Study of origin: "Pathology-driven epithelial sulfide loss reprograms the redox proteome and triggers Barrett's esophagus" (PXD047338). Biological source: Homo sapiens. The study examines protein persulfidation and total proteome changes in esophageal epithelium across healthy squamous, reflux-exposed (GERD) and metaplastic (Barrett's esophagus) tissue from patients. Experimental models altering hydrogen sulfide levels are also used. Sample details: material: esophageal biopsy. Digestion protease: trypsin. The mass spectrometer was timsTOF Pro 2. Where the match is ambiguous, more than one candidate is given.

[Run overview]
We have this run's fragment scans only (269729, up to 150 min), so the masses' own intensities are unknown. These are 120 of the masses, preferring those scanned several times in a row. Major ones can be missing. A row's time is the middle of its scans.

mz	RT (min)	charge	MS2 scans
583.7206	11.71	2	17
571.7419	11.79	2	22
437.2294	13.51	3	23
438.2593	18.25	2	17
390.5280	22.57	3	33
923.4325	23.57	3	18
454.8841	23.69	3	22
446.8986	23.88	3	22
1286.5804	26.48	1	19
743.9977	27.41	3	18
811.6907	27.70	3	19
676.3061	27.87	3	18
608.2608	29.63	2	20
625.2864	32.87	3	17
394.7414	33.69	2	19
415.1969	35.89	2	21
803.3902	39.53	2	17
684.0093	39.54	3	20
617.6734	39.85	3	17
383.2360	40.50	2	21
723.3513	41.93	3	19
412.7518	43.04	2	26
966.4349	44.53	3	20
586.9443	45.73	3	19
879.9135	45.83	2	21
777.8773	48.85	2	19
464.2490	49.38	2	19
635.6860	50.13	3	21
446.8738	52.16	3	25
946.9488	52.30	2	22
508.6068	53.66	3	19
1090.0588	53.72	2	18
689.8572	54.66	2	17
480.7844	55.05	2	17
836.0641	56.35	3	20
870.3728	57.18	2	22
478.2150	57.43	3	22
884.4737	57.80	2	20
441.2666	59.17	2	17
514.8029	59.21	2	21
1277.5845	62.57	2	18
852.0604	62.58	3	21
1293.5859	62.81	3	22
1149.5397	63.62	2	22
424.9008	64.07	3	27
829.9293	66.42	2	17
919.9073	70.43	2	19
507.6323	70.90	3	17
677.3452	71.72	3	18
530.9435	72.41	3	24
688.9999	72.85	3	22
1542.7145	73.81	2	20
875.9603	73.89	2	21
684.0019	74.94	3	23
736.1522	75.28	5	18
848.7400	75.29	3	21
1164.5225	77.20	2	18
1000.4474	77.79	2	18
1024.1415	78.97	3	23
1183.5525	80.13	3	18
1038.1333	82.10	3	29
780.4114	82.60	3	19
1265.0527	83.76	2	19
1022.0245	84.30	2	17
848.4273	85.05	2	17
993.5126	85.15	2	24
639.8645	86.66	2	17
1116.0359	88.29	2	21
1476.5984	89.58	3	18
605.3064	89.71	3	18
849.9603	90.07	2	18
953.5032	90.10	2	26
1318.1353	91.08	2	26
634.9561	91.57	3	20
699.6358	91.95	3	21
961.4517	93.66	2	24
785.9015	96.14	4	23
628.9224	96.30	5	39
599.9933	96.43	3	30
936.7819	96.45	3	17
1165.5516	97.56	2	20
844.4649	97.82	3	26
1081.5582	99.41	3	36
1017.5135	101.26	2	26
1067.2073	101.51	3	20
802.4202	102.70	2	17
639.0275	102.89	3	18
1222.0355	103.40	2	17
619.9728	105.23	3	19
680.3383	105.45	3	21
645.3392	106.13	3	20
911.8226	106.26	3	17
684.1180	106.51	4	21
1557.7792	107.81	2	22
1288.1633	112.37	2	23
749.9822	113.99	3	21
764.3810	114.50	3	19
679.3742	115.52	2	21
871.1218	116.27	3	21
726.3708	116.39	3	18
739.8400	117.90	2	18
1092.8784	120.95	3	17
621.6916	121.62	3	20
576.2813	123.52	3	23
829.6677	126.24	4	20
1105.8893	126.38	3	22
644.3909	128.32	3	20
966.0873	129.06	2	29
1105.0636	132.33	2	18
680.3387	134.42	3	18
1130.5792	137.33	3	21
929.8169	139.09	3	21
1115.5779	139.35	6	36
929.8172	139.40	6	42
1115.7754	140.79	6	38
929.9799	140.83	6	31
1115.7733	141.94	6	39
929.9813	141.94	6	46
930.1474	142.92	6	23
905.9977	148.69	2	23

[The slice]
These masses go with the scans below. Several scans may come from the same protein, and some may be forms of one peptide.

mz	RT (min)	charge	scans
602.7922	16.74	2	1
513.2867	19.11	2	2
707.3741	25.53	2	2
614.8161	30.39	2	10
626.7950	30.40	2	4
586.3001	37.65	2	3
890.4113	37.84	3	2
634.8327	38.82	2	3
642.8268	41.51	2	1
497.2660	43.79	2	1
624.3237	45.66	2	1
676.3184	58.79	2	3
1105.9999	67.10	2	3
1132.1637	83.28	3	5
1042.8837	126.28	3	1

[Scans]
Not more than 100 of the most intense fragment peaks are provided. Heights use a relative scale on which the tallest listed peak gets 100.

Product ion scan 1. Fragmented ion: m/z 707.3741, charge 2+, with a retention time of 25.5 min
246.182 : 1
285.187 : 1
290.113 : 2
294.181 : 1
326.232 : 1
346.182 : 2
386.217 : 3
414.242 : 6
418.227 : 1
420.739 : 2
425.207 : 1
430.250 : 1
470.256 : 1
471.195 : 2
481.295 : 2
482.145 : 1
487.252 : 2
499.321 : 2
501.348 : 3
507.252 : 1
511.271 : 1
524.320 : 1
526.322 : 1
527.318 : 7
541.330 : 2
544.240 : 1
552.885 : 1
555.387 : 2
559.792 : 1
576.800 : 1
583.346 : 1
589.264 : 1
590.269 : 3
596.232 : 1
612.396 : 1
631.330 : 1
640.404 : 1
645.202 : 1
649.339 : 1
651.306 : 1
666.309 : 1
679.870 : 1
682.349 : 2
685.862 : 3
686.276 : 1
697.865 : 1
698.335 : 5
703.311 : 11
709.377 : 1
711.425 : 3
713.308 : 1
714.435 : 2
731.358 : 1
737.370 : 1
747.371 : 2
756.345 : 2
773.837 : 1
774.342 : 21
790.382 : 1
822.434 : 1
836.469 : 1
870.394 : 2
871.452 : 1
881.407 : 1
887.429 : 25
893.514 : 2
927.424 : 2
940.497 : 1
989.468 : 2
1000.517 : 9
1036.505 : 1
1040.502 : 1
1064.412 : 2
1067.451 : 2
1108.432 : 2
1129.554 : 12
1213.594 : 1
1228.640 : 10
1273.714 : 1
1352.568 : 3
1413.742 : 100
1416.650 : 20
Peak assignments: 285.187 is b3, 346.182 is y3, 414.242 is b4, 499.321 is a5, 527.318 is b5, 589.264 is y5, 640.404 is b6, 686.276 is y6-NH3, 703.311 is y6, 756.345 is y7-H2O, 774.342 is y7, 870.394 is y8-NH3, 887.429 is y8, 940.497 is b9, 1000.517 is y9, 1129.554 is y10, 1228.640 is y11, 1413.742 is parent
Call: GKVEIIANDQGNR
Match confidence: 0.99

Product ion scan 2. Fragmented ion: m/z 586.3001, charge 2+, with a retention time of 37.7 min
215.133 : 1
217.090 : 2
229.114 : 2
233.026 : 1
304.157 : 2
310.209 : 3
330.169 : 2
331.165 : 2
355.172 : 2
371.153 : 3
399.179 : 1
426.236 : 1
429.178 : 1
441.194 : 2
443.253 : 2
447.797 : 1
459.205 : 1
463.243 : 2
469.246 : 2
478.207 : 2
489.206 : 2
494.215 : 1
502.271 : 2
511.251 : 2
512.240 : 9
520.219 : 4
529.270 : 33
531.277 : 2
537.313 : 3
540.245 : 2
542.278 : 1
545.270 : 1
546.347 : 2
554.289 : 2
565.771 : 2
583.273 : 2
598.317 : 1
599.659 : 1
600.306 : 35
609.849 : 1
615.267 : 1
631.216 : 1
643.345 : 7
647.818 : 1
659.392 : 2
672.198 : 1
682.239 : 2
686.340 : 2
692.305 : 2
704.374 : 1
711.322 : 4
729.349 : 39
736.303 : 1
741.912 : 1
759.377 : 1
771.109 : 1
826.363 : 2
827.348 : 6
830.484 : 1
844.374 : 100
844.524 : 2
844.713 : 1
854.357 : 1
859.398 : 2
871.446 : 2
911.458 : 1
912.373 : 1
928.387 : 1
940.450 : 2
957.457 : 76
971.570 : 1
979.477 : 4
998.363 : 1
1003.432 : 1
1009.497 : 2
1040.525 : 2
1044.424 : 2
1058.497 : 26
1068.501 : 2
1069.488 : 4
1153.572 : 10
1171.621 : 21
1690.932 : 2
Peak assignments: 304.157 is y2, 310.209 is b3-H2O, 459.205 is int. TIDE, 512.240 is y4-NH3, 529.270 is y4, 600.306 is y5, 729.349 is y6, 826.363 is y7-H2O, 827.348 is y7-NH3, 844.374 is y7, 957.457 is y8, 1058.497 is y9
Call: LTIDEAPQER
Match confidence: 0.99

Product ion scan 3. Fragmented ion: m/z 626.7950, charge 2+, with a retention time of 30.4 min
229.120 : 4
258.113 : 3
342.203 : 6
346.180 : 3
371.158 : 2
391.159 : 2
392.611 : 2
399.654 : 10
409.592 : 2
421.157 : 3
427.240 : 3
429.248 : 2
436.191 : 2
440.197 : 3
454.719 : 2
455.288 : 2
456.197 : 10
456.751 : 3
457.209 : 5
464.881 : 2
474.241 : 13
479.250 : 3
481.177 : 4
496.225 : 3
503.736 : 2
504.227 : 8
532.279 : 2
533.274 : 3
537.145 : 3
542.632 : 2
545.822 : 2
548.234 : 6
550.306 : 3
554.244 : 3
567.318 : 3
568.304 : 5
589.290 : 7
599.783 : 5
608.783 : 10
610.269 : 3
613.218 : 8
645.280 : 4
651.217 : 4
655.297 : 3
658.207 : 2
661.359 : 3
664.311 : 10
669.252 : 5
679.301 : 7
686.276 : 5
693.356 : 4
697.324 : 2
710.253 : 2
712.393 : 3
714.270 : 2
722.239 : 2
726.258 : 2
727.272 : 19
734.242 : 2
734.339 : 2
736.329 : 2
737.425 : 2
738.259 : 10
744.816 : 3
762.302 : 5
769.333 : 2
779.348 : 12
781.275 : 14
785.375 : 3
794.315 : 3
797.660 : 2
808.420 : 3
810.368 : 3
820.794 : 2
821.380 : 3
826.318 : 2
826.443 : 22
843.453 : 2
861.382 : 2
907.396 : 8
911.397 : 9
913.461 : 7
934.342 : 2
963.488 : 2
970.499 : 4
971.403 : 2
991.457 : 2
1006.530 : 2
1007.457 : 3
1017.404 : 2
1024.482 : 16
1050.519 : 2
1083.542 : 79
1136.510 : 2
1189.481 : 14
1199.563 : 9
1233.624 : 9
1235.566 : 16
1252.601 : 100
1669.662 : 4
Peak assignments: 229.120 is b2, 342.203 is b3, 346.180 is y3, 399.654 is y7^2+, 455.288 is b4, 456.197 is y8^2+, 457.209 is y4-NH3, 474.241 is y4, 503.736 is y9-H2O^2+, 504.227 is y9-NH3^2+, 613.218 is y5, 710.253 is y6-NH3, 727.272 is y6, 779.348 is b7, 781.275 is y7-NH3, 907.396 is b8, 911.397 is y8, 1007.457 is y9-NH3, 1024.482 is y9, 1136.510 is y10-NH3
Call: VEIIANDQGNR with an aluminium ion in place of three protons (+23.958 Da) (unlocalised)
Match confidence: 0.70
Alternative assignments: VEILANDQGNR and an aluminium ion in place of three protons (+23.958 Da), position not fixed by the fragments (prob. 0.15)
The I/L forms fit the peaks equally well.

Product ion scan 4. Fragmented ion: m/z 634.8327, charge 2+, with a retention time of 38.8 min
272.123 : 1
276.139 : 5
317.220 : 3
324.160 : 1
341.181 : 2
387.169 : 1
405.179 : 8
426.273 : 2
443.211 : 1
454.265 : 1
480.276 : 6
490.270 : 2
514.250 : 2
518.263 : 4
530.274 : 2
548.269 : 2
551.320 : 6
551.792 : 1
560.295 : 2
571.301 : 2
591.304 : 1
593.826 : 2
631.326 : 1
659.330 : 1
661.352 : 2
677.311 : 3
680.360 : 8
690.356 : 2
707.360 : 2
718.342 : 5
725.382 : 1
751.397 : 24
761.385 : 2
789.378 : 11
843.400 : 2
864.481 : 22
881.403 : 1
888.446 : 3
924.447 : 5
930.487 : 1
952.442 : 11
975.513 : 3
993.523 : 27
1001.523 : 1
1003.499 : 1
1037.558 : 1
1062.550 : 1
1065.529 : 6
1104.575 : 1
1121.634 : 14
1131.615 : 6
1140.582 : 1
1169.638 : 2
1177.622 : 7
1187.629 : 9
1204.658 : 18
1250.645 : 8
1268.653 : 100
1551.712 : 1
Peak assignments: 272.123 is int. AEA, 276.139 is b2, 317.220 is y3, 341.181 is b3-CH4SO, 387.169 is b3-H2O, 405.179 is b3, 443.211 is int. EIAE, 454.265 is b4-CH4SO, 480.276 is y4, 490.270 is a4, 518.263 is b4, 551.320 is y5, 680.360 is y6, 718.342 is b6, 725.382 is b7-CH4SO, 751.397 is y7, 761.385 is a7, 789.378 is b7, 864.481 is y8, 888.446 is b8-CH4SO, 924.447 is a8, 952.442 is b8, 975.513 is y9-H2O, 993.523 is y9, 1001.523 is b9-CH4SO, 1065.529 is b9, 1268.653 is parent
Call: M[+15.9949]KEIAEAYLGK
Match confidence: 0.99

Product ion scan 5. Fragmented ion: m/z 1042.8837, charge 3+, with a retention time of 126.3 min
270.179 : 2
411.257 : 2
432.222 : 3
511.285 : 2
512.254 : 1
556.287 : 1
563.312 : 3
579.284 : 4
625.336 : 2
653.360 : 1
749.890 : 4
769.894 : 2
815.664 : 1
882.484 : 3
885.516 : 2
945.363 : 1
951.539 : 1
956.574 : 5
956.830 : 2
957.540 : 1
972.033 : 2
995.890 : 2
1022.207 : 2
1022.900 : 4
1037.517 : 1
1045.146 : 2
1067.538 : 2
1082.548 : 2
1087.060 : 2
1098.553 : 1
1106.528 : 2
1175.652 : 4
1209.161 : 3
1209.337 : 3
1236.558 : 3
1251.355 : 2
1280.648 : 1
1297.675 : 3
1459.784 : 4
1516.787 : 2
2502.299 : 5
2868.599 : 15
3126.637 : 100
Peak assignments: 512.254 is b4, 563.312 is y5, 625.336 is b5, 882.484 is b8, 885.516 is y8, 956.574 is y9, 1098.553 is b10, 1280.648 is b12-H2O, 1459.784 is y13, 1516.787 is y14, 2502.299 is y24, 3126.637 is parent
Call: LFNHLSAVSESIQALGWVAM[+15.9949]APKPGPYVK
Match confidence: 0.90

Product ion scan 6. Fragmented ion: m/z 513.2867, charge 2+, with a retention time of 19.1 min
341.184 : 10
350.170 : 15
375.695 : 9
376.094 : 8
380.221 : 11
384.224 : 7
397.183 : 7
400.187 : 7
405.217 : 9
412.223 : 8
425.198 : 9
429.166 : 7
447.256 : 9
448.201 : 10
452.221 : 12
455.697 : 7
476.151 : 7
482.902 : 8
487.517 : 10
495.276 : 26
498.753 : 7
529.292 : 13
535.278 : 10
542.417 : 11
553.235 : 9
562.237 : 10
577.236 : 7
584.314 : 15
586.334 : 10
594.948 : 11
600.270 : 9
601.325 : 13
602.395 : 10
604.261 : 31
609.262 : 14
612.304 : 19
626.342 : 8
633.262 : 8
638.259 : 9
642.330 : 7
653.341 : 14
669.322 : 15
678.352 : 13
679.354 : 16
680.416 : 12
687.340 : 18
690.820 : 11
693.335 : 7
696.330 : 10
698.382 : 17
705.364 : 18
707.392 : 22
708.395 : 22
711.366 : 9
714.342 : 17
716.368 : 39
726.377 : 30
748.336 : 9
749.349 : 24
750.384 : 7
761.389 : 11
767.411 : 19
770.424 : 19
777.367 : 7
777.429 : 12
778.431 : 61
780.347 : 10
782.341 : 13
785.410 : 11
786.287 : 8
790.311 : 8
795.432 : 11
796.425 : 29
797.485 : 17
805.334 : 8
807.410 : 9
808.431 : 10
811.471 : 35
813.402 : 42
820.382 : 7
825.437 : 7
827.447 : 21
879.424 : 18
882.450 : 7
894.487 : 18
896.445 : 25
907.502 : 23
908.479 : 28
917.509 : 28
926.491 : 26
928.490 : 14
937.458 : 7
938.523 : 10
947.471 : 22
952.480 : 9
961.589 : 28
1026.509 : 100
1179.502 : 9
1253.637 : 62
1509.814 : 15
Peak assignments: 412.223 is y8-H2O^2+, 447.256 is y4, 584.314 is y5, 707.392 is b7, 770.424 is y7, 778.431 is b8, 894.487 is y9-H2O
Call: LAASVHQATK
Match confidence: 0.90

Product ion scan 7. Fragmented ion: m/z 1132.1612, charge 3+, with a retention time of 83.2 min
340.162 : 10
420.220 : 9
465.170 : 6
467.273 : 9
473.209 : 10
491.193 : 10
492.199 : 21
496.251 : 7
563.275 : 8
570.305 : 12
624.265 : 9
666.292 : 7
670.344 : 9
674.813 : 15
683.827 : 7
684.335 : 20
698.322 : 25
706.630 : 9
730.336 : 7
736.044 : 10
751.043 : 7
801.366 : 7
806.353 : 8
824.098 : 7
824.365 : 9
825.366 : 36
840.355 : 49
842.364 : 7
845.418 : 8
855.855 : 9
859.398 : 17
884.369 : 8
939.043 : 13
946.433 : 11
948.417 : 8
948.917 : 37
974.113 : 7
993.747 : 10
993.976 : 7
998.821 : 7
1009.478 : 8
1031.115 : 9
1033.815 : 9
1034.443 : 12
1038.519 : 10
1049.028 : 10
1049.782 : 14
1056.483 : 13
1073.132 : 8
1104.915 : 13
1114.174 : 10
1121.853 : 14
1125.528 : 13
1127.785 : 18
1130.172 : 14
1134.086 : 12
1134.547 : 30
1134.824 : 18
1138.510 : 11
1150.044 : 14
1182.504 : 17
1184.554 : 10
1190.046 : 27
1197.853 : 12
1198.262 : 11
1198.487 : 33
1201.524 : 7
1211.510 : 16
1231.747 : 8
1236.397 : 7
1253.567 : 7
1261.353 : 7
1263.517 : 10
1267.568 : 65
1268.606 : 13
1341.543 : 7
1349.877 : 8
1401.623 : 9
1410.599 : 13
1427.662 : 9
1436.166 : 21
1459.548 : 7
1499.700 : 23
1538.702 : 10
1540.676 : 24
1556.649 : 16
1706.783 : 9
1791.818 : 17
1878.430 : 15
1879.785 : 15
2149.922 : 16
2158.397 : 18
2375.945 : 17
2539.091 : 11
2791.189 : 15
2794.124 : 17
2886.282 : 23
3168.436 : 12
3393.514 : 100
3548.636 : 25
Peak assignments: 491.193 is y4, 563.275 is b5, 840.355 is b8, 859.398 is y8, 946.433 is y9, 1198.487 is b12, 1499.700 is y16, 1556.649 is b16, 2791.189 is b32, 2886.282 is b33-H2O
Call: LYQSAGGM[+31.9898]P[+15.9949]GGMPGGFPGGGAPPSGGASSGPTIEEVD
Match confidence: 0.25
Alternative assignments: LYQSAGGM[+31.9898]PGGMP[+15.9949]GGFPGGGAPPSGGASSGPTIEEVD (prob. 0.10); LYQSAGGM[+31.9898]PGGM[+15.9949]PGGFPGGGAPPSGGASSGPTIEEVD (prob. 0.05)
These differ only in where the modification sits.

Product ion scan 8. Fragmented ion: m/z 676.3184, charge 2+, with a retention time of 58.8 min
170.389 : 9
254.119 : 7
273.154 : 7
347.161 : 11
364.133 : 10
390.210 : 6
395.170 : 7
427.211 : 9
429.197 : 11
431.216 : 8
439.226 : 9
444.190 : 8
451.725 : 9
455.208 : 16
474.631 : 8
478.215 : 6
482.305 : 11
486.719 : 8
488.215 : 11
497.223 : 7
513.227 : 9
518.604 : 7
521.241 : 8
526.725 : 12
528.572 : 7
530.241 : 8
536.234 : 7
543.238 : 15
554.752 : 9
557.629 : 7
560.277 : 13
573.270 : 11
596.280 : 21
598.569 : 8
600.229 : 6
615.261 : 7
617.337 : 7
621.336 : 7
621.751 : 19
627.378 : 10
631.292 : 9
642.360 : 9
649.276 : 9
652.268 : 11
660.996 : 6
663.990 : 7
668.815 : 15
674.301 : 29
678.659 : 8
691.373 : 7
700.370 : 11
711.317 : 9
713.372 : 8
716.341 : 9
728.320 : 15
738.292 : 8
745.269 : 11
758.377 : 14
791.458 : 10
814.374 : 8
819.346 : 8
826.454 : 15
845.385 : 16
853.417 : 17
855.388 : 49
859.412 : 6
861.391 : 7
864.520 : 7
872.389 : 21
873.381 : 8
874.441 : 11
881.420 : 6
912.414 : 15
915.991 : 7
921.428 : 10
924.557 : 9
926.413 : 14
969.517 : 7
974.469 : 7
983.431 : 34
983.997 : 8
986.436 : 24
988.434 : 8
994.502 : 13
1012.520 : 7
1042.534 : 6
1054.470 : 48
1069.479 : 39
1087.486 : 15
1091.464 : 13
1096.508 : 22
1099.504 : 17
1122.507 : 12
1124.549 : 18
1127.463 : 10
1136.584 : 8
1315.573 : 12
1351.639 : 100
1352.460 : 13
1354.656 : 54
Peak assignments: no assignments
Call: none found

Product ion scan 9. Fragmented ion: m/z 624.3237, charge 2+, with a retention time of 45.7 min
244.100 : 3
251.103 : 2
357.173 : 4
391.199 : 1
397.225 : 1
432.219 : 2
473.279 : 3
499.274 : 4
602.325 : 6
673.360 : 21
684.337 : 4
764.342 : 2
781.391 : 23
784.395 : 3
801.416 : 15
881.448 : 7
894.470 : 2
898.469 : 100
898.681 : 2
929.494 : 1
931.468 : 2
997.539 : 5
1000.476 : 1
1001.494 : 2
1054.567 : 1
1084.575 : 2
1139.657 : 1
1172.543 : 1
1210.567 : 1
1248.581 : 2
Peak assignments: 251.103 is b2, 473.279 is y4, 499.274 is y9^2+, 602.325 is y5, 673.360 is y6, 784.395 is y7-NH3, 801.416 is y7, 881.448 is y8-NH3, 898.469 is y8, 997.539 is y9, 1084.575 is y10
Call: YSVPQAELQGR
Match confidence: 0.99

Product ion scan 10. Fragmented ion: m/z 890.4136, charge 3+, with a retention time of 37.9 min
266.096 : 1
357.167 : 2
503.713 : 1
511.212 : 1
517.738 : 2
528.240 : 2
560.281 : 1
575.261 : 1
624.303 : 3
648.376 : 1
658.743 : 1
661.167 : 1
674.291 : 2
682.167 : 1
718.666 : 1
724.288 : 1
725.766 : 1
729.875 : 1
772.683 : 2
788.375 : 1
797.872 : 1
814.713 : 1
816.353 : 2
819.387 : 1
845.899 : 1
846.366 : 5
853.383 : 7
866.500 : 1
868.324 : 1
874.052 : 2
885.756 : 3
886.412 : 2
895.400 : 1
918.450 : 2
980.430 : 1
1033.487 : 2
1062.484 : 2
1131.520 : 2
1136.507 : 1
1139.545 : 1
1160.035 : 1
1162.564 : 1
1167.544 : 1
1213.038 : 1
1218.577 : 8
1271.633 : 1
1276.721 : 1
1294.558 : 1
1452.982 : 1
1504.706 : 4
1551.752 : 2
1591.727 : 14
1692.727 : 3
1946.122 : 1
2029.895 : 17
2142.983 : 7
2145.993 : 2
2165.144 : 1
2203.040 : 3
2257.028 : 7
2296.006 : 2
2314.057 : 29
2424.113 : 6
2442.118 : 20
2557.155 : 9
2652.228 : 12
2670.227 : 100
Peak assignments: no assignments
Call: unknown

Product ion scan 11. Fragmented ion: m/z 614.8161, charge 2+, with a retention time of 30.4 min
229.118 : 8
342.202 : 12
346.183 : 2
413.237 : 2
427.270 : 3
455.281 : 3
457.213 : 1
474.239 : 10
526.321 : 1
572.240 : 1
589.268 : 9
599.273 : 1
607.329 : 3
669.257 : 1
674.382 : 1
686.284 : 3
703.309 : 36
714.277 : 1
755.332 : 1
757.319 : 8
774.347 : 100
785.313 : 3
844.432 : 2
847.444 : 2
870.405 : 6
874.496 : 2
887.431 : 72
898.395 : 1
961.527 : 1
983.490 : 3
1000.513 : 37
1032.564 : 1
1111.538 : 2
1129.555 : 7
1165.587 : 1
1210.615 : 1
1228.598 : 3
Relative to scan 1, this peptide measures about 185.12 Da lighter. The peaks in common include that scan's y3, y5, y6, y7, y8, y9 and y10. Moved by the same mass: that scan's b5 to 342.202 (b3 here), b6 to 455.281 (b4 here).
Peak assignments: 229.118 is b2, 342.202 is b3, 346.183 is y3, 455.281 is b4, 457.213 is y4-NH3, 474.239 is y4, 526.321 is b5, 572.240 is y5-NH3, 589.268 is y5, 686.284 is y6-NH3, 703.309 is y6, 757.319 is y7-NH3, 774.347 is y7, 870.405 is y8-NH3, 887.431 is y8, 983.490 is y9-NH3, 1000.513 is y9, 1111.538 is y10-H2O, 1129.555 is y10
Call: VEIIANDQGNR
Match confidence: 0.70
Alternative assignments: VEILANDQGNR (prob. 0.25)
The I/L forms fit the peaks equally well.

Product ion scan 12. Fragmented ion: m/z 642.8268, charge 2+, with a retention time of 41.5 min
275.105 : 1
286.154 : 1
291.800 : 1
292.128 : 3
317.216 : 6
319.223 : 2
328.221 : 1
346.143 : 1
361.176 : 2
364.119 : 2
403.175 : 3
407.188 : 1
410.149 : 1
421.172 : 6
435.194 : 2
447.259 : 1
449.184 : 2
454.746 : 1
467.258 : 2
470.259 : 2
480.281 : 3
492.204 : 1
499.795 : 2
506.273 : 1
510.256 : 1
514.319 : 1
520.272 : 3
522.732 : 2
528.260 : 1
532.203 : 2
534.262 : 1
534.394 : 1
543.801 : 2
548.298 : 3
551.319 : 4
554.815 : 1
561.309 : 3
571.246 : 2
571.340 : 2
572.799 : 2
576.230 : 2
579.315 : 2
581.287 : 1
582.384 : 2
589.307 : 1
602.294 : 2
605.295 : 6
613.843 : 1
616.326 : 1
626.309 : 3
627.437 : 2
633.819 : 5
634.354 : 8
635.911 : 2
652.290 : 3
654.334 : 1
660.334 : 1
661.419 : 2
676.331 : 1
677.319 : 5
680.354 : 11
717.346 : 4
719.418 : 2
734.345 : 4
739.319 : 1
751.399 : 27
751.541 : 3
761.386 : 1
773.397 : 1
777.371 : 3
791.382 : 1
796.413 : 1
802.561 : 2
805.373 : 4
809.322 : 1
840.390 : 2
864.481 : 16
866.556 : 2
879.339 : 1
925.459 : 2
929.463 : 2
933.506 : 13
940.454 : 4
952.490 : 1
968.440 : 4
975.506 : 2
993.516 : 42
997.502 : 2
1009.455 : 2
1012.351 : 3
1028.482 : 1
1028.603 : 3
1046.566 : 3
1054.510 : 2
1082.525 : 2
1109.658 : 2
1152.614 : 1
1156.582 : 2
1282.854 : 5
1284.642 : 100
Compared with scan 4, this peptide measures about 15.99 Da heavier. Shared peaks include that scan's y3, y4, y5, y6, y7, y8 and y9. Moved by the same mass: scan 4's b2 to 292.128, b3 to 421.172, b4 to 534.262, b6 to 734.345, b7 to 805.373.
Peak assignments: 275.105 is b2-NH3, 292.128 is b2, 317.216 is y3, 421.172 is b3, 480.281 is y4, 534.262 is b4, 551.319 is y5, 561.309 is y10^2+, 605.295 is b5, 633.819 is parent-H2O^2+, 680.354 is y6, 734.345 is b6, 751.399 is y7, 805.373 is b7, 864.481 is y8, 968.440 is b8, 975.506 is y9-H2O, 993.516 is y9, 1284.642 is parent
Call: M[+31.9898]KEIAEAYLGK
Match confidence: 0.90

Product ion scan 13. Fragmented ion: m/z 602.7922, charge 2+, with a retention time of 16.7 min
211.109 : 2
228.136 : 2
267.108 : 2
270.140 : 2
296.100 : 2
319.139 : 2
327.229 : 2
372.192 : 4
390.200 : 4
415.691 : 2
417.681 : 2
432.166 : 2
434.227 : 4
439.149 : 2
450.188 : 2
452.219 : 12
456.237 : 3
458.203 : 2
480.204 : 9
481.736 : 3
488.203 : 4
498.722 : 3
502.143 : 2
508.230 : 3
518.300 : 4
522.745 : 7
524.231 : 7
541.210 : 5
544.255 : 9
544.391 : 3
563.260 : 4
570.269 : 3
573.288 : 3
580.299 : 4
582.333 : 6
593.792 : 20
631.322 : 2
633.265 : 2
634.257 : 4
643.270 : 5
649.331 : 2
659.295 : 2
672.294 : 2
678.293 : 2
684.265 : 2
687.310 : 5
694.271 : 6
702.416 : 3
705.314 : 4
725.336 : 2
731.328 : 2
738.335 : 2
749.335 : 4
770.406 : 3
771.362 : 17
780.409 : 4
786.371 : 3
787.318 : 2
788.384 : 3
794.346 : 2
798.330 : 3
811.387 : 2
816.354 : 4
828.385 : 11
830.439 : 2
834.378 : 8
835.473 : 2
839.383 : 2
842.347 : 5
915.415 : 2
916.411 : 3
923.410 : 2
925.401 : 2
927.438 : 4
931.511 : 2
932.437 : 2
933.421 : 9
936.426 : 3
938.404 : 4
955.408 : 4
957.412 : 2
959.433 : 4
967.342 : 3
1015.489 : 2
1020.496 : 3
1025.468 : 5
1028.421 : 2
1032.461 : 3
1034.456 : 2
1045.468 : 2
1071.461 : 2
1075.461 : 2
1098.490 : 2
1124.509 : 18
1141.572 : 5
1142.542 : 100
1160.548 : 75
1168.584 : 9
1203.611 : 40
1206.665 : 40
Peak assignments: 211.109 is b2-NH3, 228.136 is b2, 434.227 is y4, 480.204 is b4, 544.255 is y9-H2O^2+, 593.792 is parent-H2O^2+, 643.270 is b5, 771.362 is b6, 828.385 is b7, 957.412 is b8, 959.433 is y8-H2O
Call: VQVEYKGETK plus an aluminium ion in place of three protons (+23.958 Da), site not determined
Match confidence: 0.25

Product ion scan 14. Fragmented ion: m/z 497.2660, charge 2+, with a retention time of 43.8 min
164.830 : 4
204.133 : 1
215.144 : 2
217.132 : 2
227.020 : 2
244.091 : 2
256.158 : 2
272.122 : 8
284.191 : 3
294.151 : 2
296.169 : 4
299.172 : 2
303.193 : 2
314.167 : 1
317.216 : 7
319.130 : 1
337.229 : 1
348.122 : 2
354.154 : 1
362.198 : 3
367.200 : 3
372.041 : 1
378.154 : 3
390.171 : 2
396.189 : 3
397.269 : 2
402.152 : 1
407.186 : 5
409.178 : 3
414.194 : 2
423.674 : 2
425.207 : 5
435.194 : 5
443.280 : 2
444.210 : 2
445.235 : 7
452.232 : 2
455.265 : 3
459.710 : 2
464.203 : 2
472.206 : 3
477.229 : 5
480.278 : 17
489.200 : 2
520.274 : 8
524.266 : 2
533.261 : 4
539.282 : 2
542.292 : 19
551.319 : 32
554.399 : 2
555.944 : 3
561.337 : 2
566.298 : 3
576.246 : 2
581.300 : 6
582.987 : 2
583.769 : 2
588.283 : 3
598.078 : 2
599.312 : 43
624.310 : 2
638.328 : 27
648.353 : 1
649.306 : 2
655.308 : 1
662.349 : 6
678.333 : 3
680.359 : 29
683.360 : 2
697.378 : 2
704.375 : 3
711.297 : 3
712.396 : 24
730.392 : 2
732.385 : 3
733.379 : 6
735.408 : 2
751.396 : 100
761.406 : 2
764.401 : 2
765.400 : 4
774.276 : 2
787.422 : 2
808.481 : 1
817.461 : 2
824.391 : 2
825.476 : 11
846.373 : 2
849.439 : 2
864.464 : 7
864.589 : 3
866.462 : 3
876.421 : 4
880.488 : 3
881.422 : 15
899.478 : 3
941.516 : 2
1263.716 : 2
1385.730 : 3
Against scan 4, the neutral mass is about 275.13 Da lighter. Shared peaks include that scan's y3, y4, y5, y6, y7 and y8.
Peak assignments: 204.133 is y2, 272.122 is int. AEA, 314.167 is b3, 317.216 is y3, 367.200 is y7-H2O^2+, 425.207 is b4-H2O, 477.229 is int. EAYL, 480.278 is y4, 551.319 is y5, 662.349 is y6-H2O, 680.359 is y6, 733.379 is y7-H2O, 751.396 is y7, 864.464 is y8
Call: EIAEAYLGK
Match confidence: 0.99

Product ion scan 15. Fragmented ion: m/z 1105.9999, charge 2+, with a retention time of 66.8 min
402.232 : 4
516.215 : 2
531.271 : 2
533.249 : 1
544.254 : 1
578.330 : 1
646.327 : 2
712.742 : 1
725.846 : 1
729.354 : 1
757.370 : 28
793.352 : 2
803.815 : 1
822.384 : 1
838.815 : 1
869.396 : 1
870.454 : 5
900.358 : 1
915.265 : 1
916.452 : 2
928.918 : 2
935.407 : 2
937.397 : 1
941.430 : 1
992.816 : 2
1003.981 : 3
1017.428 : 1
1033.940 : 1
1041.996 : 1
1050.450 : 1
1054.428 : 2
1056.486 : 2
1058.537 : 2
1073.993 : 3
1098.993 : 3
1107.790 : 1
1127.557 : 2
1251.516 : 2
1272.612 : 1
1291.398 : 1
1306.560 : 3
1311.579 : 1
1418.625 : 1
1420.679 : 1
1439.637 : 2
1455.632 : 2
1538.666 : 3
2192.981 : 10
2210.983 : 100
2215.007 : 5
Peak assignments: 402.232 is y4, 531.271 is y5, 757.370 is y7, 793.352 is b7, 870.454 is y8, 1073.993 is parent-CH4SO^2+, 1127.557 is y11, 1418.625 is y14, 2210.983 is parent
Call: NGMTLLM[+31.9898]M[+15.9949]GSADALPEEPSAK
Match confidence: 0.25
Alternative assignments: NGM[+15.9949]TLLM[+31.9898]MGSADALPEEPSAK (prob. 0.10); NGM[+15.9949]TLLMM[+31.9898]GSADALPEEPSAK (prob. 0.05)
These differ only in where the modification sits.

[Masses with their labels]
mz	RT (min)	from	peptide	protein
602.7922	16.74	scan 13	VQVEYKGETK with an aluminium ion in place of three protons (+23.958 Da); the site is not settled (only a guess)	HSPA8 (or a close relative), if the peptide is right
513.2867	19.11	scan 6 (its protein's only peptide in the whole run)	LAASVHQATK	DCLRE1A (rests on one peptide)
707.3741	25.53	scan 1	GKVEIIANDQGNR	HSPA8 (or a close relative)
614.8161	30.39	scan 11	VEIIANDQGNR (I or L uncertain)	HSPA8 (or a close relative)
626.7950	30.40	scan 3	VEIIANDQGNR, carrying an aluminium ion in place of three protons (+23.958 Da) at an undetermined site (I or L uncertain)	HSPA8 (or a close relative)
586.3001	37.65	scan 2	LTIDEAPQER	SYTL1
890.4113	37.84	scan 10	unknown	-
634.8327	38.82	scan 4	M[+15.9949]KEIAEAYLGK	HSPA8
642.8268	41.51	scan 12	M[+31.9898]KEIAEAYLGK	HSPA8
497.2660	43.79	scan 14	EIAEAYLGK	HSPA8
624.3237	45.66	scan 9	YSVPQAELQGR	SYTL1
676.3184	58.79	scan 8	unknown	-
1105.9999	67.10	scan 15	NGMTLLM[+31.9898]M[+15.9949]GSADALPEEPSAK (only a guess)	USP14, if the peptide is right
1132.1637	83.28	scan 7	LYQSAGGM[+31.9898]P[+15.9949]GGMPGGFPGGGAPPSGGASSGPTIEEVD (only a guess)	HSPA8, if the peptide is right
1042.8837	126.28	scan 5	LFNHLSAVSESIQALGWVAM[+15.9949]APKPGPYVK	CAP1

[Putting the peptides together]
- Scans 1, 3, 4, 11, 12 and 14: 4 peptides of Heat shock cognate 71 kDa protein (HSPA8, P11142). These scans cover residues 24-36 and 127-137 of its 646 residues. 2 of the peptides could also come from a close relative. Scans 7 and 13 may belong here too.
- Scans 2 and 9: 2 peptides of Synaptotagmin-like protein 1 (SYTL1, Q8IYJ3). These scans cover residues 139-148 and 336-346 of its 562 residues.